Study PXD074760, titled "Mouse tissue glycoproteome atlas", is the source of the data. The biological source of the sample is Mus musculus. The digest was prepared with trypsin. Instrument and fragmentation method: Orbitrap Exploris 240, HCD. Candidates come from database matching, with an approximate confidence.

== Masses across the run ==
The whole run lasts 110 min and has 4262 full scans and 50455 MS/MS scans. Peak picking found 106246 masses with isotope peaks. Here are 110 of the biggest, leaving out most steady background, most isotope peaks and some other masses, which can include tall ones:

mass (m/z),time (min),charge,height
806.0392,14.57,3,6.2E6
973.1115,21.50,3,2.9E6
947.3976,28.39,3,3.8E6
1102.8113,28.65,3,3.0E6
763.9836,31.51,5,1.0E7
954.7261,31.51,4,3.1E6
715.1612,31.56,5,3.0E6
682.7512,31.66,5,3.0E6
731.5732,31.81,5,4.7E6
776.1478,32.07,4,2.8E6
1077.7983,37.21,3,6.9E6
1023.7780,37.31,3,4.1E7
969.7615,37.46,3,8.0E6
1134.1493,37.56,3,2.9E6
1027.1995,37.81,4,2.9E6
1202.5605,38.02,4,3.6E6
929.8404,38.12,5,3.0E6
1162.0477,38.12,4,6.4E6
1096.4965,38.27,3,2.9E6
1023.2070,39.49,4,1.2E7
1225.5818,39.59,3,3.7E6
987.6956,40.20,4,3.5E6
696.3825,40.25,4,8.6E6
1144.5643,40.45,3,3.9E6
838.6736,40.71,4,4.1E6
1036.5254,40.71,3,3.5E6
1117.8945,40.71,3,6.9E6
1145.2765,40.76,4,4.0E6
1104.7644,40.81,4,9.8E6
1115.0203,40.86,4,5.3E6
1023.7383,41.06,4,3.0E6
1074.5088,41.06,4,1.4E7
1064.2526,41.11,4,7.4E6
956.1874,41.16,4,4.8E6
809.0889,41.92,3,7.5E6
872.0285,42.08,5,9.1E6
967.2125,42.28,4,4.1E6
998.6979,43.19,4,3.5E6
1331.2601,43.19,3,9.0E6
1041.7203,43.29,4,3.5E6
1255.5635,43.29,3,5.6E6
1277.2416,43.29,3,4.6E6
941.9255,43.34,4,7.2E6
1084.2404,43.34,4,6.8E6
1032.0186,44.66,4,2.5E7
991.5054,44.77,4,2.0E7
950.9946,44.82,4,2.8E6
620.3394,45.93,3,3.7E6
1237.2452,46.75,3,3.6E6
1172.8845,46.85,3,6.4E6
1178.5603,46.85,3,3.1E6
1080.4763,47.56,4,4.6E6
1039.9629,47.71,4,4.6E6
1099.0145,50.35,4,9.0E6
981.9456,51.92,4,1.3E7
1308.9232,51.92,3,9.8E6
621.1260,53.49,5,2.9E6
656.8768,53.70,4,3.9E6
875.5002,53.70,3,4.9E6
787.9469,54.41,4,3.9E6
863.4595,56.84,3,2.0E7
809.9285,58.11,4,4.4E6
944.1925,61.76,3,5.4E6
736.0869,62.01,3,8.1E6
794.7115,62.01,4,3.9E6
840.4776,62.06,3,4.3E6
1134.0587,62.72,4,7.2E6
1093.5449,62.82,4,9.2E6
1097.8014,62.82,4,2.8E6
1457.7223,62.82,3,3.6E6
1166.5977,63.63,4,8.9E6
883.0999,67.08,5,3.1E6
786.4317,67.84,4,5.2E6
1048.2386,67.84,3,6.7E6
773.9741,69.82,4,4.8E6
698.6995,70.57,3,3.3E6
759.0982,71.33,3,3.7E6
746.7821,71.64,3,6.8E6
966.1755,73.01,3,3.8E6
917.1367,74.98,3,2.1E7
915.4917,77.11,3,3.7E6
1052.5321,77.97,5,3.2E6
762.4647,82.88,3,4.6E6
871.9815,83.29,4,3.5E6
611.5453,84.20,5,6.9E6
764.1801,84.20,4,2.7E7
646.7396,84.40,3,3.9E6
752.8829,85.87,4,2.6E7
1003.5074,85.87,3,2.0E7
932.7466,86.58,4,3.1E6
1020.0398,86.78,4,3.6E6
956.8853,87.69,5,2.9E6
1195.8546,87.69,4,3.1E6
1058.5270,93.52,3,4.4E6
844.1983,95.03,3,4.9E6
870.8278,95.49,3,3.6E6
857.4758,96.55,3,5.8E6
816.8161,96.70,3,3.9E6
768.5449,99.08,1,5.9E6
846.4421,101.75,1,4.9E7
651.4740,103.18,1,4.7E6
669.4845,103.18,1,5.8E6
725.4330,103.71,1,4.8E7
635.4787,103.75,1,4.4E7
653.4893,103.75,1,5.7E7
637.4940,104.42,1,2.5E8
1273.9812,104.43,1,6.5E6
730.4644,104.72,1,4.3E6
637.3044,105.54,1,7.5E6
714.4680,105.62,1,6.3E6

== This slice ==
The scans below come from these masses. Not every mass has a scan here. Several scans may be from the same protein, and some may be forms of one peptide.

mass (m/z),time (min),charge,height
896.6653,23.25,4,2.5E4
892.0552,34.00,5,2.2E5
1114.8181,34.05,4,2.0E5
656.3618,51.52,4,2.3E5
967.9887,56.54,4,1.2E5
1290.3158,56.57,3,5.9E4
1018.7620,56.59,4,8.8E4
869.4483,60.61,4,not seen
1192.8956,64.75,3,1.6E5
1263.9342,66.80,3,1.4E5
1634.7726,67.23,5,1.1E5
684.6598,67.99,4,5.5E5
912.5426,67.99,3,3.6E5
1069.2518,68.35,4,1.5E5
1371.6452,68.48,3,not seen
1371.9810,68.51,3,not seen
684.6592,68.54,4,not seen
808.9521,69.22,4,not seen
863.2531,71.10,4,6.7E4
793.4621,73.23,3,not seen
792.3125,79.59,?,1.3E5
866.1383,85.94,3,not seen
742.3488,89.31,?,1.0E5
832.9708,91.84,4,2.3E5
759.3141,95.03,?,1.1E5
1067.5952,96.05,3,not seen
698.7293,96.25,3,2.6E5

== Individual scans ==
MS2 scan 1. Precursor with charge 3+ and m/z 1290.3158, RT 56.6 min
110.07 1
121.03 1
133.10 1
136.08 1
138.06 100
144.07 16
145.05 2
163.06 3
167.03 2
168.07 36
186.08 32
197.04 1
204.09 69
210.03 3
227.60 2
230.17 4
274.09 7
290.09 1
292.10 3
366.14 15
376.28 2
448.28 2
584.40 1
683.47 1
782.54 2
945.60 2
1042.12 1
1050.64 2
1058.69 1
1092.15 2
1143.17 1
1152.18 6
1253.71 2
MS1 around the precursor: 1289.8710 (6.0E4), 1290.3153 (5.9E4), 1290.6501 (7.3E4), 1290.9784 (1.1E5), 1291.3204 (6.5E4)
Peptide candidates:
1. (tmt)-LLQVVYLHSNNITK(tmt), glycosylated (about 1769 Da of glycan, composition uncertain), fairly confident, 90%
Peak labels:
110.07	imm H
136.08	imm Y
138.06	ox HexNAc fragment
144.07	ox HexNAc fragment
168.07	ox HexNAc-2H2O
186.08	ox HexNAc-H2O
204.09	ox HexNAc
230.17	cleaved tag
366.14	ox HexHexNAc
376.28	y1
584.40	b3
683.47	b4
782.54	b5
945.60	b6
1050.64	Y0^2
1058.69	b7
1152.18	Y1^2
1253.71	Y2^2

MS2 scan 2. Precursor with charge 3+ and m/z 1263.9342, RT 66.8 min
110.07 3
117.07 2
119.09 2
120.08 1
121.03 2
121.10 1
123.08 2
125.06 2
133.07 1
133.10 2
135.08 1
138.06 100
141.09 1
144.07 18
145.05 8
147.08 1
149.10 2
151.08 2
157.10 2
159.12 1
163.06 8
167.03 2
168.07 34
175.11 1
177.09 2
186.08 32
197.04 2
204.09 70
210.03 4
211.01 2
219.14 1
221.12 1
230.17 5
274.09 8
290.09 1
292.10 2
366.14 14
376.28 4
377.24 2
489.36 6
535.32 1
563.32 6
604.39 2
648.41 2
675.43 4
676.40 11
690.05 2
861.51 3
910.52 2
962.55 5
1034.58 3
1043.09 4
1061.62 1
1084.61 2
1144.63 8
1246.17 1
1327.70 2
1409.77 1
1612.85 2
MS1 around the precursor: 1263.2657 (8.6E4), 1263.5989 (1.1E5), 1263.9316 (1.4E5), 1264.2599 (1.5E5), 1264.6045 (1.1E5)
Peptide candidates:
1. (tmt)-FWLPHNVTWADLK(tmt), glycosylated (about 1703 Da of glycan, composition uncertain), taking the precursor as the M+2 isotope peak, fairly confident, 90%
Peak labels:
110.07	imm H
120.08	imm F
138.06	ox HexNAc fragment
144.07	ox HexNAc fragment
168.07	ox HexNAc-2H2O
186.08	ox HexNAc-H2O
204.09	ox HexNAc
230.17	cleaved tag
366.14	ox HexHexNAc
376.28	y1
377.24	b1
489.36	y2
535.32	a2
563.32	b2
604.39	y3
648.41	a3
675.43	y4
676.40	b3
861.51	y5
910.52	b5
962.55	y6
1043.09	Y0^2
1061.62	y7
1144.63	Y1^2
1246.17	Y2^2
1409.77	y10

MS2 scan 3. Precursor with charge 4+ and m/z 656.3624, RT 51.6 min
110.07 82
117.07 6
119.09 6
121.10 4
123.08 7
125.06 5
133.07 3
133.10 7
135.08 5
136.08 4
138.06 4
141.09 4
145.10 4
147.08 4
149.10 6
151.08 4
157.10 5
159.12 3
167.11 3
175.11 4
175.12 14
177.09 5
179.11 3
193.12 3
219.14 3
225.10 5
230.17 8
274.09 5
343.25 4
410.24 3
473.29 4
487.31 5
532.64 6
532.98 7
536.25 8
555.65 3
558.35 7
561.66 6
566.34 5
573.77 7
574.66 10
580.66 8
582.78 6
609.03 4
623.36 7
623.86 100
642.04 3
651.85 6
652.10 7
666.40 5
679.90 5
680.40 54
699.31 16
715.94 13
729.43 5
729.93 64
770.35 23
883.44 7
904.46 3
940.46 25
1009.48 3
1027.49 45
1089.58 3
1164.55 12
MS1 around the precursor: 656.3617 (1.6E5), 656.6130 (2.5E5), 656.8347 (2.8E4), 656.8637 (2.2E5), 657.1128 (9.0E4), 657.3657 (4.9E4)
Peptide candidates:
1. (tmt)-ISGASEK(tmt)DIVHSGLAYTMER, confident, 99%
Peak labels:
110.07	imm H
136.08	imm Y
175.12	y1
225.10	int(HS)
230.17	cleaved tag
343.25	b1
473.29	int(K(tmt)D)
487.31	b3
532.64	b11^3
532.98	b11^3 M+1
536.25	y4
558.35	b4
561.66	b12^3
566.34	b7^2
573.77	y10-H2O^2
580.66	b13^3
582.78	y10^2
623.86	b8^2
642.04	b15^3
651.85	parent-H2O^4
652.10	parent-NH3^4
680.40	b9^2
699.31	y5
729.93	b10^2
770.35	y6
883.44	y7
940.46	y8
1009.48	y9-H2O
1027.49	y9
1164.55	y10

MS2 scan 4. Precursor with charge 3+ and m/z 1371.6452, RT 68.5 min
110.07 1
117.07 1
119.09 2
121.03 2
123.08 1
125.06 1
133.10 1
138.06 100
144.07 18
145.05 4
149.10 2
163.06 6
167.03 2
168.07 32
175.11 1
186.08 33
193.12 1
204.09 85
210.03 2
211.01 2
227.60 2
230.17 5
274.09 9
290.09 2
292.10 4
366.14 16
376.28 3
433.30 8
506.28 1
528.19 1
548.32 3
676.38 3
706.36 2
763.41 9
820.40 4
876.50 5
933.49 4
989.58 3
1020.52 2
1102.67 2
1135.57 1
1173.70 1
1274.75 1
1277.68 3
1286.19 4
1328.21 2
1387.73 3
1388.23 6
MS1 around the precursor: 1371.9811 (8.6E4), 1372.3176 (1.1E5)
Peptide candidates:
1. (tmt)-FEAENISNYTALLLSQDGK(tmt), glycosylated (about 1541 Da of glycan, composition uncertain), taking the precursor as the M+1 isotope peak, fairly confident, 90%
Peak labels:
138.06	ox HexNAc fragment
144.07	ox HexNAc fragment
168.07	ox HexNAc-2H2O
186.08	ox HexNAc-H2O
204.09	ox HexNAc
230.17	cleaved tag
366.14	ox HexHexNAc
376.28	y1
433.30	y2
506.28	b2
528.19	ox Hex2HexNAc
548.32	y3
676.38	y4
706.36	b4
763.41	y5
820.40	b5
876.50	y6
933.49	b6
989.58	y7
1020.52	b7
1102.67	y8
1173.70	y9
1274.75	y10
1286.19	Y0^2
1387.73	Y1^2
1388.23	Y1^2 M+1

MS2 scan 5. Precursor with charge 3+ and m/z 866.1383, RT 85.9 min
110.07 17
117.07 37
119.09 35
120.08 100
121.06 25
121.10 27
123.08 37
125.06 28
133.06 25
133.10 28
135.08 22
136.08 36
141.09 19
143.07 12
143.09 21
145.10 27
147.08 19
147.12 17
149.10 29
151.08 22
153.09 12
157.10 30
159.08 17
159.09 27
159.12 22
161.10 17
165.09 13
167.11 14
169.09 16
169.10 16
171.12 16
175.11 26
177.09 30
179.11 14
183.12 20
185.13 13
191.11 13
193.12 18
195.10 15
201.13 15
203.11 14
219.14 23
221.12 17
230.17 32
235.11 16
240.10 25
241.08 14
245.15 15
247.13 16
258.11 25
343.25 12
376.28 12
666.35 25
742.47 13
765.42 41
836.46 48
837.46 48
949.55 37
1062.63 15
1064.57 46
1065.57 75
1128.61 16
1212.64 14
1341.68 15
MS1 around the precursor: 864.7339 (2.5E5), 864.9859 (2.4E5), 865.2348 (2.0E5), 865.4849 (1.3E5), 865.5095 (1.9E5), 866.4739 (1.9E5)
Peptide candidates:
1. (tmt)-IITGQEEGAYGWITINYLLGR, fairly confident, 90%
Peak labels:
136.08	imm Y
159.09	imm W
230.17	cleaved tag
343.25	b1
742.47	b5
949.55	y8
1062.63	y9
1128.61	b9

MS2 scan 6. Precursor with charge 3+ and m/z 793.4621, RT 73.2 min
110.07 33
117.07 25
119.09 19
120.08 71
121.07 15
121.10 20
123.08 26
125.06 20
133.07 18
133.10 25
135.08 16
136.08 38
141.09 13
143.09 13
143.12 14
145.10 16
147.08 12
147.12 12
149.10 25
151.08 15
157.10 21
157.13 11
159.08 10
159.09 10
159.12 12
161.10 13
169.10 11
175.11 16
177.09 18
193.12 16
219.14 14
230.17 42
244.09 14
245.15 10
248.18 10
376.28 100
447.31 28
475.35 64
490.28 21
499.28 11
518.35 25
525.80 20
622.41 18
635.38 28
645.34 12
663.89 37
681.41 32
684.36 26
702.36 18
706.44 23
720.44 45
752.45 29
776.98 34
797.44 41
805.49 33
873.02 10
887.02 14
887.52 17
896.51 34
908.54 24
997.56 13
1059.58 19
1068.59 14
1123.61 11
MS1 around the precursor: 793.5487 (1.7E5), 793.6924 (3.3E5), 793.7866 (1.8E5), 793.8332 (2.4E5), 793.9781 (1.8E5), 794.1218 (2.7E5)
Peptide candidates:
1. (tmt)-GFSYLVTATTTVGVAYAAK(tmt), confident, 99%
Peak labels:
120.08	imm F
136.08	imm Y
230.17	cleaved tag
376.28	y1
447.31	y2
518.35	y3
681.41	y4
684.36	b4
752.45	y5
797.44	b5
896.51	b6
908.54	y7
997.56	b7
1068.59	b8

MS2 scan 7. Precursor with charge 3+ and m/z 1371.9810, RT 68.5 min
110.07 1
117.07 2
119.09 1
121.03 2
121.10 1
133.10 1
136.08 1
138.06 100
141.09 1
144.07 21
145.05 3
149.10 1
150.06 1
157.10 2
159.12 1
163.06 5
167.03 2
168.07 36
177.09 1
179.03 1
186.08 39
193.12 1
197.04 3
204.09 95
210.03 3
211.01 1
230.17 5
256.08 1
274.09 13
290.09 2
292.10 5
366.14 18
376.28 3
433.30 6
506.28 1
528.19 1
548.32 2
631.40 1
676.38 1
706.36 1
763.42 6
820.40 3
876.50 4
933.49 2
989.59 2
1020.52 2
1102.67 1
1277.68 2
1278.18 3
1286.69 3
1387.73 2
Peptide candidates: no confident match

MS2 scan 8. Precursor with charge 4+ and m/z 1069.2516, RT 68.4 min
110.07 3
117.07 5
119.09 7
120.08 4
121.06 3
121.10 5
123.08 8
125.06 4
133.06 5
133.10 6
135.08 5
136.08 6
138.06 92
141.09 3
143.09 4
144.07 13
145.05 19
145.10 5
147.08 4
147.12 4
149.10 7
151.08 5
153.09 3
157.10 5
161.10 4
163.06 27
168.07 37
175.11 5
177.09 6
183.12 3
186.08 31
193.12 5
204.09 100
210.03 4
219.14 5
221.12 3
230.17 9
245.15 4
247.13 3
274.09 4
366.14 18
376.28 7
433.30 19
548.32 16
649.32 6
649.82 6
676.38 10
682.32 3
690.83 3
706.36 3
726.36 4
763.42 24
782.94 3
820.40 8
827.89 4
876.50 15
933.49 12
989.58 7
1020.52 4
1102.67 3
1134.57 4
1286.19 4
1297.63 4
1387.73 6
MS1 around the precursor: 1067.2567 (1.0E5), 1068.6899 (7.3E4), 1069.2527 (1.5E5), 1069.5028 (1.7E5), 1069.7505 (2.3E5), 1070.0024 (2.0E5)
Peptide candidates:
1. (tmt)-FEAENISNYTALLLSQDGK(tmt) with an N-glycan of about 1703 Da, composition not settled, fairly confident, 90%
Peak labels:
120.08	imm F
136.08	imm Y
138.06	ox HexNAc fragment
144.07	ox HexNAc fragment
168.07	ox HexNAc-2H2O
186.08	ox HexNAc-H2O
204.09	ox HexNAc
230.17	cleaved tag
366.14	ox HexHexNAc
376.28	y1
433.30	y2
548.32	y3
676.38	y4
706.36	b4
763.42	y5
820.40	b5
876.50	y6
933.49	b6
989.58	y7
1020.52	b7
1102.67	y8
1134.57	b8
1286.19	Y0^2
1297.63	b9
1387.73	Y1^2

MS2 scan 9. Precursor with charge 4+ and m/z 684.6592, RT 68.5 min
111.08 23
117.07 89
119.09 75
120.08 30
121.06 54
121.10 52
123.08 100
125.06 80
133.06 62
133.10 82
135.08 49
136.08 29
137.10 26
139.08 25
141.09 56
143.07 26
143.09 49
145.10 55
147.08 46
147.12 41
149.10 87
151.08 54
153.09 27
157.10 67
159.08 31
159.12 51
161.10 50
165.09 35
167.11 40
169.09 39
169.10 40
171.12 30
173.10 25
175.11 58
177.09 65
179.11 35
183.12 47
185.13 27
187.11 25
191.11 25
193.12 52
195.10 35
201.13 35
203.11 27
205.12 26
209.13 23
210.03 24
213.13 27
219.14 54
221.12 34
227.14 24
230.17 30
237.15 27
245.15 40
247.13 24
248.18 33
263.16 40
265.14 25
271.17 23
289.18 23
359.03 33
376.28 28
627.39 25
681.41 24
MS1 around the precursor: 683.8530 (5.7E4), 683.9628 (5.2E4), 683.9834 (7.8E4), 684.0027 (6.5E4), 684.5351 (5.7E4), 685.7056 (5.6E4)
Peptide candidates:
1. (tmt)-K(tmt)GFSYLVTATTTVGVAYAAK(tmt), tentative, 60%
Peak labels:
120.08	imm F
136.08	imm Y
230.17	cleaved tag
376.28	y1
627.39	b7^2
681.41	y4

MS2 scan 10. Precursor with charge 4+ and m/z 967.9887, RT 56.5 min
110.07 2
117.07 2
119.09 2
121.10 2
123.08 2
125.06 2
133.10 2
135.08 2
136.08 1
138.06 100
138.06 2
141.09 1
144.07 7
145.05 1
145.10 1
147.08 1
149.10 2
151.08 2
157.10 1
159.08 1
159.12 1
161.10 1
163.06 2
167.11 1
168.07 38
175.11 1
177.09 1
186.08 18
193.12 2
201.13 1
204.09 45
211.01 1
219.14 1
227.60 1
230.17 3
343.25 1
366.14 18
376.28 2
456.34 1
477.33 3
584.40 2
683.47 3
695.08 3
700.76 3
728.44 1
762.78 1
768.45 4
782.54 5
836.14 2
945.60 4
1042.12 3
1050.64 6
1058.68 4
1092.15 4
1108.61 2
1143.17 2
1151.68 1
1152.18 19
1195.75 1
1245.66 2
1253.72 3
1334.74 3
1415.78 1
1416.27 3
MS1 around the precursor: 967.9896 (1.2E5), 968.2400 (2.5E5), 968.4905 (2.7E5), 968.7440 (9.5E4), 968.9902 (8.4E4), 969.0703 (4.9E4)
Peptide candidates:
1. (tmt)-LLQVVYLHSNNITK(tmt) plus an N-glycan near 1769 Da; its composition is open, fairly confident, 90%
Peak labels:
110.07	imm H
136.08	imm Y
138.06	ox HexNAc fragment
144.07	ox HexNAc fragment
168.07	ox HexNAc-2H2O
186.08	ox HexNAc-H2O
204.09	ox HexNAc
230.17	cleaved tag
343.25	b1
366.14	ox HexHexNAc
376.28	y1
456.34	b2
477.33	y2
584.40	b3
683.47	b4
700.76	Y0^3
768.45	Y1^3
782.54	b5
836.14	Y2^3
945.60	b6
1050.64	Y0^2
1058.68	b7
1152.18	Y1^2
1195.75	b8
1253.72	Y2^2
1334.74	Y3^2
1415.78	Y4^2
1416.27	Y4^2 M+1

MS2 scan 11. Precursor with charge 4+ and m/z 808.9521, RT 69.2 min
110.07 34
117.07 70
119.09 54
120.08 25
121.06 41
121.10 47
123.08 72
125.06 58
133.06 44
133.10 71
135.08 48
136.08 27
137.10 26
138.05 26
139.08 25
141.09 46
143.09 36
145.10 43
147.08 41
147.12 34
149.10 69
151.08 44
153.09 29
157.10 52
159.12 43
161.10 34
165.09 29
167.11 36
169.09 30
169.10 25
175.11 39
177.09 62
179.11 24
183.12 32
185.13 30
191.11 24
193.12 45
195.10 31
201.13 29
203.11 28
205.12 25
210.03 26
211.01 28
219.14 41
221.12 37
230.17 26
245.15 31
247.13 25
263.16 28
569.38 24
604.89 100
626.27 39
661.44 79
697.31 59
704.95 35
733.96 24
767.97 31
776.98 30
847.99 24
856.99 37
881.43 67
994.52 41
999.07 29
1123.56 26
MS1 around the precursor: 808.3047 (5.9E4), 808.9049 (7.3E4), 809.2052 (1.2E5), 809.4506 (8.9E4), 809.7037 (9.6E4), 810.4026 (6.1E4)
Peptide candidates:
1. (tmt)-SPK(tmt)PVVAAISGSC(cam)LGGGLELAIAC(cam)QYR, fairly confident, 90%
Peak labels:
136.08	imm Y
230.17	cleaved tag
569.38	b7^2
604.89	b8^2
626.27	y4
661.44	b9^2
697.31	y5
704.95	b10^2
767.97	b12-H2O^2
776.98	b12^2
847.99	b13-H2O^2
856.99	b13^2
881.43	y7
994.52	y8
999.07	b17^2
1123.56	y9

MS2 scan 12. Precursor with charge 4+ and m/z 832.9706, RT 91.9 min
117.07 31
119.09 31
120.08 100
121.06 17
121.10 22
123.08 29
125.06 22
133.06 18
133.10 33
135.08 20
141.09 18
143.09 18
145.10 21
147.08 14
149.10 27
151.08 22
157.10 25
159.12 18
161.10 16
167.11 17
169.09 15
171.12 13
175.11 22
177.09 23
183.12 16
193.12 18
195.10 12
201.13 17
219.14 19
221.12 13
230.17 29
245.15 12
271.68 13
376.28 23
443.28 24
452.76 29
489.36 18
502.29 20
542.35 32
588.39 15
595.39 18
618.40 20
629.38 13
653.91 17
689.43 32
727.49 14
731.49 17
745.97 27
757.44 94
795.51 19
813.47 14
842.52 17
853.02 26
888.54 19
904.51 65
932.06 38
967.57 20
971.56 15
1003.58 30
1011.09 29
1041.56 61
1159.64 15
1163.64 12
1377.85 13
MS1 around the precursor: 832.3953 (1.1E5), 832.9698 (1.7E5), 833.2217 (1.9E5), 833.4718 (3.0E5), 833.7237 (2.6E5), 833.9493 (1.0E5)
Peptide candidates:
1. (tmt)-NVVSQFVSSMSASADVLAMSK(tmt)IEIK(tmt), confident, 99%
Peak labels:
120.08	imm F
230.17	cleaved tag
376.28	y1
443.28	b2
489.36	y2
542.35	b3
588.39	y6^2
618.40	y3
629.38	b4
653.91	y7^2
689.43	y8^2
731.49	y4
745.97	y9^2
757.44	b5
795.51	y10^2
853.02	y11^2
888.54	y12^2
904.51	b6
932.06	y13^2
967.57	y14^2
1003.58	b7
1011.09	y15^2
1159.64	b9-H2O
1163.64	y18^2
1377.85	y8
Apparently also in the isolation window: (tmt)-AVLTIDETGTEAAAATVFEAVPMSMPPILR [z=4] - y5 595.39, b5 727.49, y7 813.47, b6 842.52, b7 971.56, y9 1041.56

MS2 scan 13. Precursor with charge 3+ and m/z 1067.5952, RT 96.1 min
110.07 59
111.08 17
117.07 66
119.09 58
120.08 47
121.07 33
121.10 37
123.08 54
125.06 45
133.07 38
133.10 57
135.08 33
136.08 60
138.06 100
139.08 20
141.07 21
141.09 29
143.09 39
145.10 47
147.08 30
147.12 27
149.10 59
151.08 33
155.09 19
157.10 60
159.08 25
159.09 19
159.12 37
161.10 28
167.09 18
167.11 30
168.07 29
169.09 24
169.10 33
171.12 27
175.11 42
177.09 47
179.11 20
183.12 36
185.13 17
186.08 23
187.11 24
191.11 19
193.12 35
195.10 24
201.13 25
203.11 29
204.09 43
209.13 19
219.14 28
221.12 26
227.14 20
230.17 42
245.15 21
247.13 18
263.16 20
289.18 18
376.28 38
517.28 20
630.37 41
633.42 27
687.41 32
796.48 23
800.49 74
Peptide candidates:
1. (tmt)-NIMVIPDLYLNAGGVTVSYFEWLK(tmt), tentative, 60%
Peak labels:
120.08	imm F
136.08	imm Y
159.09	imm W
230.17	cleaved tag
376.28	y1
687.41	b4
800.49	b5

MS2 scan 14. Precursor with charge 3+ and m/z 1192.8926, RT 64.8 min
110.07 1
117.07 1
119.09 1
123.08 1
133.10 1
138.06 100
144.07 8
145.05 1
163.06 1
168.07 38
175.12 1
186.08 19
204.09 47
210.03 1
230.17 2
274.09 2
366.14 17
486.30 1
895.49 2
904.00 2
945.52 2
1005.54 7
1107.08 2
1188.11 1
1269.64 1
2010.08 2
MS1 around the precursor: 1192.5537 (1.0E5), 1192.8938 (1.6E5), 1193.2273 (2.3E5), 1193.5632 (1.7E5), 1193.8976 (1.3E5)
Peptide candidates: no reliable match

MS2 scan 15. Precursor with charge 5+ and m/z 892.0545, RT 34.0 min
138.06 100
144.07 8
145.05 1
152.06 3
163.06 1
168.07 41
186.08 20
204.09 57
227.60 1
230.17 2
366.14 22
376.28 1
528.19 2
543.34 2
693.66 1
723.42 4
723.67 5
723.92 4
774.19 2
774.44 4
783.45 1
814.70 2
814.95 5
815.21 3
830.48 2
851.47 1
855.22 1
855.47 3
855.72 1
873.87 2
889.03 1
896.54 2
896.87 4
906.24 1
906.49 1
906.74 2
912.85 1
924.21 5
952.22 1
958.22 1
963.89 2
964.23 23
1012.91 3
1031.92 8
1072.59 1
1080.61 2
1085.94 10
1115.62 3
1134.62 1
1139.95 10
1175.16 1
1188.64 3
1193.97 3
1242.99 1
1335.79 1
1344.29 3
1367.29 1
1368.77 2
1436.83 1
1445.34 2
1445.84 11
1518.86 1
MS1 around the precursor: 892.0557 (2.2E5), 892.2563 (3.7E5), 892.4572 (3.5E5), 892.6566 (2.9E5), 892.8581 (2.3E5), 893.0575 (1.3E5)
Peptide candidates:
1. (tmt)-VVDK(tmt)GN(HexNAc4Hex5Fuc1)GSK(tmt)PTSPEEVK(tmt), fairly confident, 90%
Peak labels:
138.06	ox HexNAc fragment
144.07	ox HexNAc fragment
168.07	ox HexNAc-2H2O
186.08	ox HexNAc-H2O
204.09	ox HexNAc
230.17	cleaved tag
366.14	ox HexHexNAc
376.28	y1
528.19	ox Hex2HexNAc
543.34	b3
723.42	Y1^4
723.67	Y1^4 M+1
723.92	Y1^4 M+2
774.19	Y2^4
774.44	Y2^4 M+1
814.70	Y3^4
814.95	Y3^4 M+1
815.21	Y3^4 M+2
830.48	y5
855.22	Y4^4
855.47	Y4^4 M+1
855.72	Y4^4 M+2
896.54	Y0^3
896.87	Y0^3 M+1
964.23	Y1^3
1012.91	Y1+Fuc^3
1031.92	Y2^3
1080.61	Y2+Fuc^3
1085.94	Y3^3
1115.62	y8
1139.95	Y4^3
1193.97	Y5^3
1344.29	Y0^2
1445.84	Y1^2
1518.86	Y1+Fuc^2

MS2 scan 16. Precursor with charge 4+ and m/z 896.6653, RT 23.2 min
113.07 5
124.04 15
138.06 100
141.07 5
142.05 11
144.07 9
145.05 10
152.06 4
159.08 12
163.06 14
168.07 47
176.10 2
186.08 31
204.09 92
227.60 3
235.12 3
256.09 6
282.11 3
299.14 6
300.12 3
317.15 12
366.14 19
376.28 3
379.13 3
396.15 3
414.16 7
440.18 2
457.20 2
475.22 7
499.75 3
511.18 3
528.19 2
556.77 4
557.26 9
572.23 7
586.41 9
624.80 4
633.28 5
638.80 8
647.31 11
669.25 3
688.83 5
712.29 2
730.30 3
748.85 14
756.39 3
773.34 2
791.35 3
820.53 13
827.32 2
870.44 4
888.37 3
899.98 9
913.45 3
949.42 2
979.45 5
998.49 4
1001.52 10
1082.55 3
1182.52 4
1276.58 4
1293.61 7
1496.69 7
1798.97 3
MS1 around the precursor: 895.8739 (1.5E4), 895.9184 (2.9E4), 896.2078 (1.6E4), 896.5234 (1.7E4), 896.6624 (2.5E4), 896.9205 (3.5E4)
Peptide candidates:
1. (tmt)-EGC(cam)GTEFC(cam)YHC(cam)K(tmt)QIWHPNQTC(cam)DAAR, doubtful, 25%
2. (tmt)-QPC(cam)RNGATC(cam)MPAGEYEFQC(cam)LC(cam)QDGFK(tmt) selected as M+1, doubtful, 10%
The evidence is split between these peptides.
Peak labels, assuming the first:
633.28	b4
1276.58	b16^2
1496.69	b20^2

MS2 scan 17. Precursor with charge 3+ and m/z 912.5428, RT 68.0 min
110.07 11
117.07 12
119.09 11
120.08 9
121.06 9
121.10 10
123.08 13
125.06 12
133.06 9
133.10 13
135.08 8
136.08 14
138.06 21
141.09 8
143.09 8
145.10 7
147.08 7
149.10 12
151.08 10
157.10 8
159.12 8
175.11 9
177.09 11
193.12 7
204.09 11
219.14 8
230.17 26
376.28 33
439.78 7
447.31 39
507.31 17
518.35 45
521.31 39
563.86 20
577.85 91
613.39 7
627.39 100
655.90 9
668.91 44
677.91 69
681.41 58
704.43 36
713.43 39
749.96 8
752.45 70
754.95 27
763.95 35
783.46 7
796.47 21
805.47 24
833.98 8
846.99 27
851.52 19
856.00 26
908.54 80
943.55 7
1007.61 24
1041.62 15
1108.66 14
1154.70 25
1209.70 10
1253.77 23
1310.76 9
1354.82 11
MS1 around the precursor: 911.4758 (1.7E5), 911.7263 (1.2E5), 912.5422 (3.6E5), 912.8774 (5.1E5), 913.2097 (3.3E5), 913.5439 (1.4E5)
Relative to scan 6, the neutral mass is about 357.24 Da heavier. The peaks in common include that scan's y1, y2, y3, y4, y5 and y7. Shifted by that mass: scan 6's b4 to 1041.62 (b5 here), b5 to 1154.70 (b6 here), b6 to 1253.77 (b7 here), b7 to 1354.82 (b8 here).
Peptide candidates:
1. (tmt)-K(tmt)GFSYLVTATTTVGVAYAAK(tmt), confident, 99%
Peak labels:
120.08	imm F
136.08	imm Y
230.17	cleaved tag
376.28	y1
439.78	b4^2
447.31	y2
518.35	y3
521.31	b5^2
577.85	b6^2
627.39	b7^2
668.91	b8-H2O^2
677.91	b8^2
681.41	y4
704.43	b9-H2O^2
713.43	b9^2
752.45	y5
754.95	b10-H2O^2
763.95	b10^2
805.47	b11-H2O^2
851.52	y6
856.00	b12-H2O^2
908.54	y7
1007.61	y8
1041.62	b5
1108.66	y9
1154.70	b6
1209.70	y10
1253.77	b7
1310.76	y11
1354.82	b8

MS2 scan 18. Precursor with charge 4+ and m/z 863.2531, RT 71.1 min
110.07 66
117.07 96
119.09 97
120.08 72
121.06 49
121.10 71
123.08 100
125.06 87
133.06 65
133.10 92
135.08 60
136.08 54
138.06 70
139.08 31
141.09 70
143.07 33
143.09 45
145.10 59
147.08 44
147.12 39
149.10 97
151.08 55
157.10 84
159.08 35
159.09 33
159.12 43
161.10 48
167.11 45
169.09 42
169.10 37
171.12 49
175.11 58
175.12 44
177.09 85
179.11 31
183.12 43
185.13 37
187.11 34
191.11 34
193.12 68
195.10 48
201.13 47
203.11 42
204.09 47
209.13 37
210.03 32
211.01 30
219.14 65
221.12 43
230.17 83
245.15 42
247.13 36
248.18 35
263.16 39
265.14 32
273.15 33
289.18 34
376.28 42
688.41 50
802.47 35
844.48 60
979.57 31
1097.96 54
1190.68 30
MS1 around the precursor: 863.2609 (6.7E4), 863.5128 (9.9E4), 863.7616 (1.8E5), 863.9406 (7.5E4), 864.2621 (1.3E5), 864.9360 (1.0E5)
Peptide candidates:
1. (tmt)-MQLLEIITTDK(tmt)TSK(tmt)DTTASAVAVGLR, tentative, 60%
Peak labels:
175.12	y1
230.17	cleaved tag
688.41	y16^3
802.47	b15^3
844.48	b5
1190.68	y19^2

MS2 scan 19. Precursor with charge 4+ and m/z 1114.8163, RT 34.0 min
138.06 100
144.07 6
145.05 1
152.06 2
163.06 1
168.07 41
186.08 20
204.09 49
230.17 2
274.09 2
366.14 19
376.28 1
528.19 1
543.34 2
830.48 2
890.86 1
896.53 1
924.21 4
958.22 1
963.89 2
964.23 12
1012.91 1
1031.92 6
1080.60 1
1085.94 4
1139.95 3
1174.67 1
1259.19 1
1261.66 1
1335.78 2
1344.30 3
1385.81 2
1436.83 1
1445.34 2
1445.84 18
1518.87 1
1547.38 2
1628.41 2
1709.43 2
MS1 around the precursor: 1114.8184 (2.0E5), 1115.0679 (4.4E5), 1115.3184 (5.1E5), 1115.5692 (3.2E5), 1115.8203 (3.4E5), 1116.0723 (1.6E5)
Peptide candidates: no reliable match

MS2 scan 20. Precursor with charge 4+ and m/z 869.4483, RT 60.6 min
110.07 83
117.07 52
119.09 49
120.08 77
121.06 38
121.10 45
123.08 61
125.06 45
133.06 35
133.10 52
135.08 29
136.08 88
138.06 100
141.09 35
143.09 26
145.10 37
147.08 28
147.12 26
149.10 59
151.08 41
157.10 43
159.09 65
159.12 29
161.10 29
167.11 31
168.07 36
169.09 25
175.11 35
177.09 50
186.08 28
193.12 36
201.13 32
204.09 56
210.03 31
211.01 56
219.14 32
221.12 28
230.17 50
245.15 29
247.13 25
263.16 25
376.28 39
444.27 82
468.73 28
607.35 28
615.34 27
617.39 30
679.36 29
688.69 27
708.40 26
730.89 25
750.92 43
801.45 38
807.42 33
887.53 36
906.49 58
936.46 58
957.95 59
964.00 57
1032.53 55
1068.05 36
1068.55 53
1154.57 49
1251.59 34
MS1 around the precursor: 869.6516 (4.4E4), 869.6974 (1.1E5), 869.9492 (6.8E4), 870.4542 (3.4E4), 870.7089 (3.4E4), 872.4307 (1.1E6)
Peptide candidates:
1. (tmt)-SFGSAQEFAWAHDSSEYAIRESNSIVK(tmt), fairly confident, 90%
Peak labels:
110.07	imm H
120.08	imm F
136.08	imm Y
159.09	imm W
230.17	cleaved tag
376.28	y1
679.36	b5
688.69	y16^3
807.42	b6
906.49	y14^2
936.46	b7
964.00	y15^2
1032.53	y16^2
1068.05	y17^2
1068.55	y17^2 M+1
1154.57	b9

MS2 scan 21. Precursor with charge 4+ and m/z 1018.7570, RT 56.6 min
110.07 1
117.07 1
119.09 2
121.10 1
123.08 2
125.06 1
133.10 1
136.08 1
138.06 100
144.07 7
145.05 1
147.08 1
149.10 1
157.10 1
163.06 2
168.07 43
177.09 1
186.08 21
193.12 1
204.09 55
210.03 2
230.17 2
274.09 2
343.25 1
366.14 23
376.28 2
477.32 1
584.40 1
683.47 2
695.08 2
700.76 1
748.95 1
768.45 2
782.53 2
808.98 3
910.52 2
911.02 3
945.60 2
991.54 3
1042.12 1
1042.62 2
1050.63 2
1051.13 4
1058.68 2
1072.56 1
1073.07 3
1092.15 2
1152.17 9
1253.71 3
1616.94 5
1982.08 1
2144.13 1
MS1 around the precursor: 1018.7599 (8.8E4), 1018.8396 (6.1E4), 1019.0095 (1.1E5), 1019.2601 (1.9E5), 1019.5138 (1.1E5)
Peptide candidates:
1. (tmt)-LLQVVYLHSNNITK(tmt) carrying about 1972 Da of N-glycan of unsettled composition, fairly confident, 90%
Peak labels:
110.07	imm H
136.08	imm Y
138.06	ox HexNAc fragment
144.07	ox HexNAc fragment
168.07	ox HexNAc-2H2O
186.08	ox HexNAc-H2O
204.09	ox HexNAc
230.17	cleaved tag
343.25	b1
366.14	ox HexHexNAc
376.28	y1
477.32	y2
584.40	b3
683.47	b4
700.76	Y0^3
768.45	Y1^3
782.53	b5
945.60	b6
1050.63	Y0^2
1051.13	Y0^2 M+1
1058.68	b7
1152.17	Y1^2
1253.71	Y2^2

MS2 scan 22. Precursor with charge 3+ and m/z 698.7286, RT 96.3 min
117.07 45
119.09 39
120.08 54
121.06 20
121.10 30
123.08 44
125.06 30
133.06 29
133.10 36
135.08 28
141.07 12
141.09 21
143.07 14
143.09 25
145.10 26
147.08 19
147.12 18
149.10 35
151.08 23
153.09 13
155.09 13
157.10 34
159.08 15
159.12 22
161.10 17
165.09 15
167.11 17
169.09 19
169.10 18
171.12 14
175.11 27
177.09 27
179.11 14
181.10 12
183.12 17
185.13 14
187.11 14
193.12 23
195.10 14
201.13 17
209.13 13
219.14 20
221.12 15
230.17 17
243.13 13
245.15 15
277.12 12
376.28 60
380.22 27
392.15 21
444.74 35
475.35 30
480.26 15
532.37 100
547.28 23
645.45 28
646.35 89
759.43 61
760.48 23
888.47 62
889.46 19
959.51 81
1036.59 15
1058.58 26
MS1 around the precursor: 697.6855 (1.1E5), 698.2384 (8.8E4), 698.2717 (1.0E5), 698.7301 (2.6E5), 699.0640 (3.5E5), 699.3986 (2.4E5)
Peptide candidates:
1. (tmt)-ADMVIEAVFEDLGVK(tmt), confident, 99%
Peak labels:
120.08	imm F
230.17	cleaved tag
376.28	y1
392.15	int(FED)
475.35	y2
532.37	y3
547.28	b3
645.45	y4
646.35	b4
759.43	b5
760.48	y5
888.47	b6
959.51	b7
1036.59	y7
1058.58	b8

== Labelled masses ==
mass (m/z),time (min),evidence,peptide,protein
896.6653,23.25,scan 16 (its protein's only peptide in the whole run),(tmt)-EGC(cam)GTEFC(cam)YHC(cam)K(tmt)QIWHPNQTC(cam)DAAR (only a guess),"Rnf19a, if the peptide is right (rests on one peptide)"
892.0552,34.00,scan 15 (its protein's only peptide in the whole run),(tmt)-VVDK(tmt)GN(HexNAc4Hex5Fuc1)GSK(tmt)PTSPEEVK(tmt),Col14a1 (rests on one peptide)
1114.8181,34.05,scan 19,unknown,-
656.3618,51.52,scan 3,(tmt)-ISGASEK(tmt)DIVHSGLAYTMER,Glud1
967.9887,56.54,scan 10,(tmt)-LLQVVYLHSNNITK(tmt) plus an N-glycan near 1769 Da; its composition is open,Bgn
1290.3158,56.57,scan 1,(tmt)-LLQVVYLHSNNITK(tmt) plus an N-glycan near 1769 Da; its composition is open,Bgn
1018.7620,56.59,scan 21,"(tmt)-LLQVVYLHSNNITK(tmt) with an N-glycan of about 1972 Da, composition not settled",Bgn
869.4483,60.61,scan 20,(tmt)-SFGSAQEFAWAHDSSEYAIRESNSIVK(tmt),Copb2
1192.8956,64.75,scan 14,unknown,-
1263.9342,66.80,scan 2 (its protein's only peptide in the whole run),"(tmt)-FWLPHNVTWADLK(tmt) with an N-glycan of about 1703 Da, composition not settled, taking the precursor as the M+2 isotope peak",Cers6 (rests on one peptide)
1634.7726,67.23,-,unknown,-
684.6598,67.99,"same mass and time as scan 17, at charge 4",(tmt)-K(tmt)GFSYLVTATTTVGVAYAAK(tmt),Uqcrfs1
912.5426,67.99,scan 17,(tmt)-K(tmt)GFSYLVTATTTVGVAYAAK(tmt),Uqcrfs1
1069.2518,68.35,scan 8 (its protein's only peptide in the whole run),"(tmt)-FEAENISNYTALLLSQDGK(tmt) with an N-glycan of about 1703 Da, composition not settled",Sema4b (rests on one peptide)
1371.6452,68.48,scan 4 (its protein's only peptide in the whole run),"(tmt)-FEAENISNYTALLLSQDGK(tmt), glycosylated (about 1541 Da of glycan, composition uncertain), taking the precursor as the M+1 isotope peak",Sema4b (rests on one peptide)
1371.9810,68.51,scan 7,unknown,-
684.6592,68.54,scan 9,(tmt)-K(tmt)GFSYLVTATTTVGVAYAAK(tmt) (uncertain),"Uqcrfs1, if the peptide is right"
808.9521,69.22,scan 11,(tmt)-SPK(tmt)PVVAAISGSC(cam)LGGGLELAIAC(cam)QYR,Hadha
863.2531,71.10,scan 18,(tmt)-MQLLEIITTDK(tmt)TSK(tmt)DTTASAVAVGLR (uncertain),"Hadha, if the peptide is right"
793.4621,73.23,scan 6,(tmt)-GFSYLVTATTTVGVAYAAK(tmt),Uqcrfs1
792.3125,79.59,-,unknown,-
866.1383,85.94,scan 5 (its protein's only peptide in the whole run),(tmt)-IITGQEEGAYGWITINYLLGR,Entpd1 (rests on one peptide)
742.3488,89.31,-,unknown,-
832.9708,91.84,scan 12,(tmt)-NVVSQFVSSMSASADVLAMSK(tmt)IEIK(tmt),Uqcrfs1
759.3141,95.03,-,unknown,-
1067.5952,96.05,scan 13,(tmt)-NIMVIPDLYLNAGGVTVSYFEWLK(tmt) (uncertain),"Glud1, if the peptide is right"
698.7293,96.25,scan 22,(tmt)-ADMVIEAVFEDLGVK(tmt),Hadha

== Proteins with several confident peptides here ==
- Scans 6, 12 and 17: 3 peptides of Cytochrome b-c1 complex subunit Rieske, mitochondrial (Uqcrfs1, Q9CR68). These scans cover residues 111-155 of its 274 residues. Scan 9 may belong here too.
- Scans 11 and 22: 2 peptides of Trifunctional enzyme subunit alpha, mitochondrial (Hadha, Q8BMS1). These scans cover residues 133-159 and 441-455 of its 763 residues. Scan 18 may belong here too.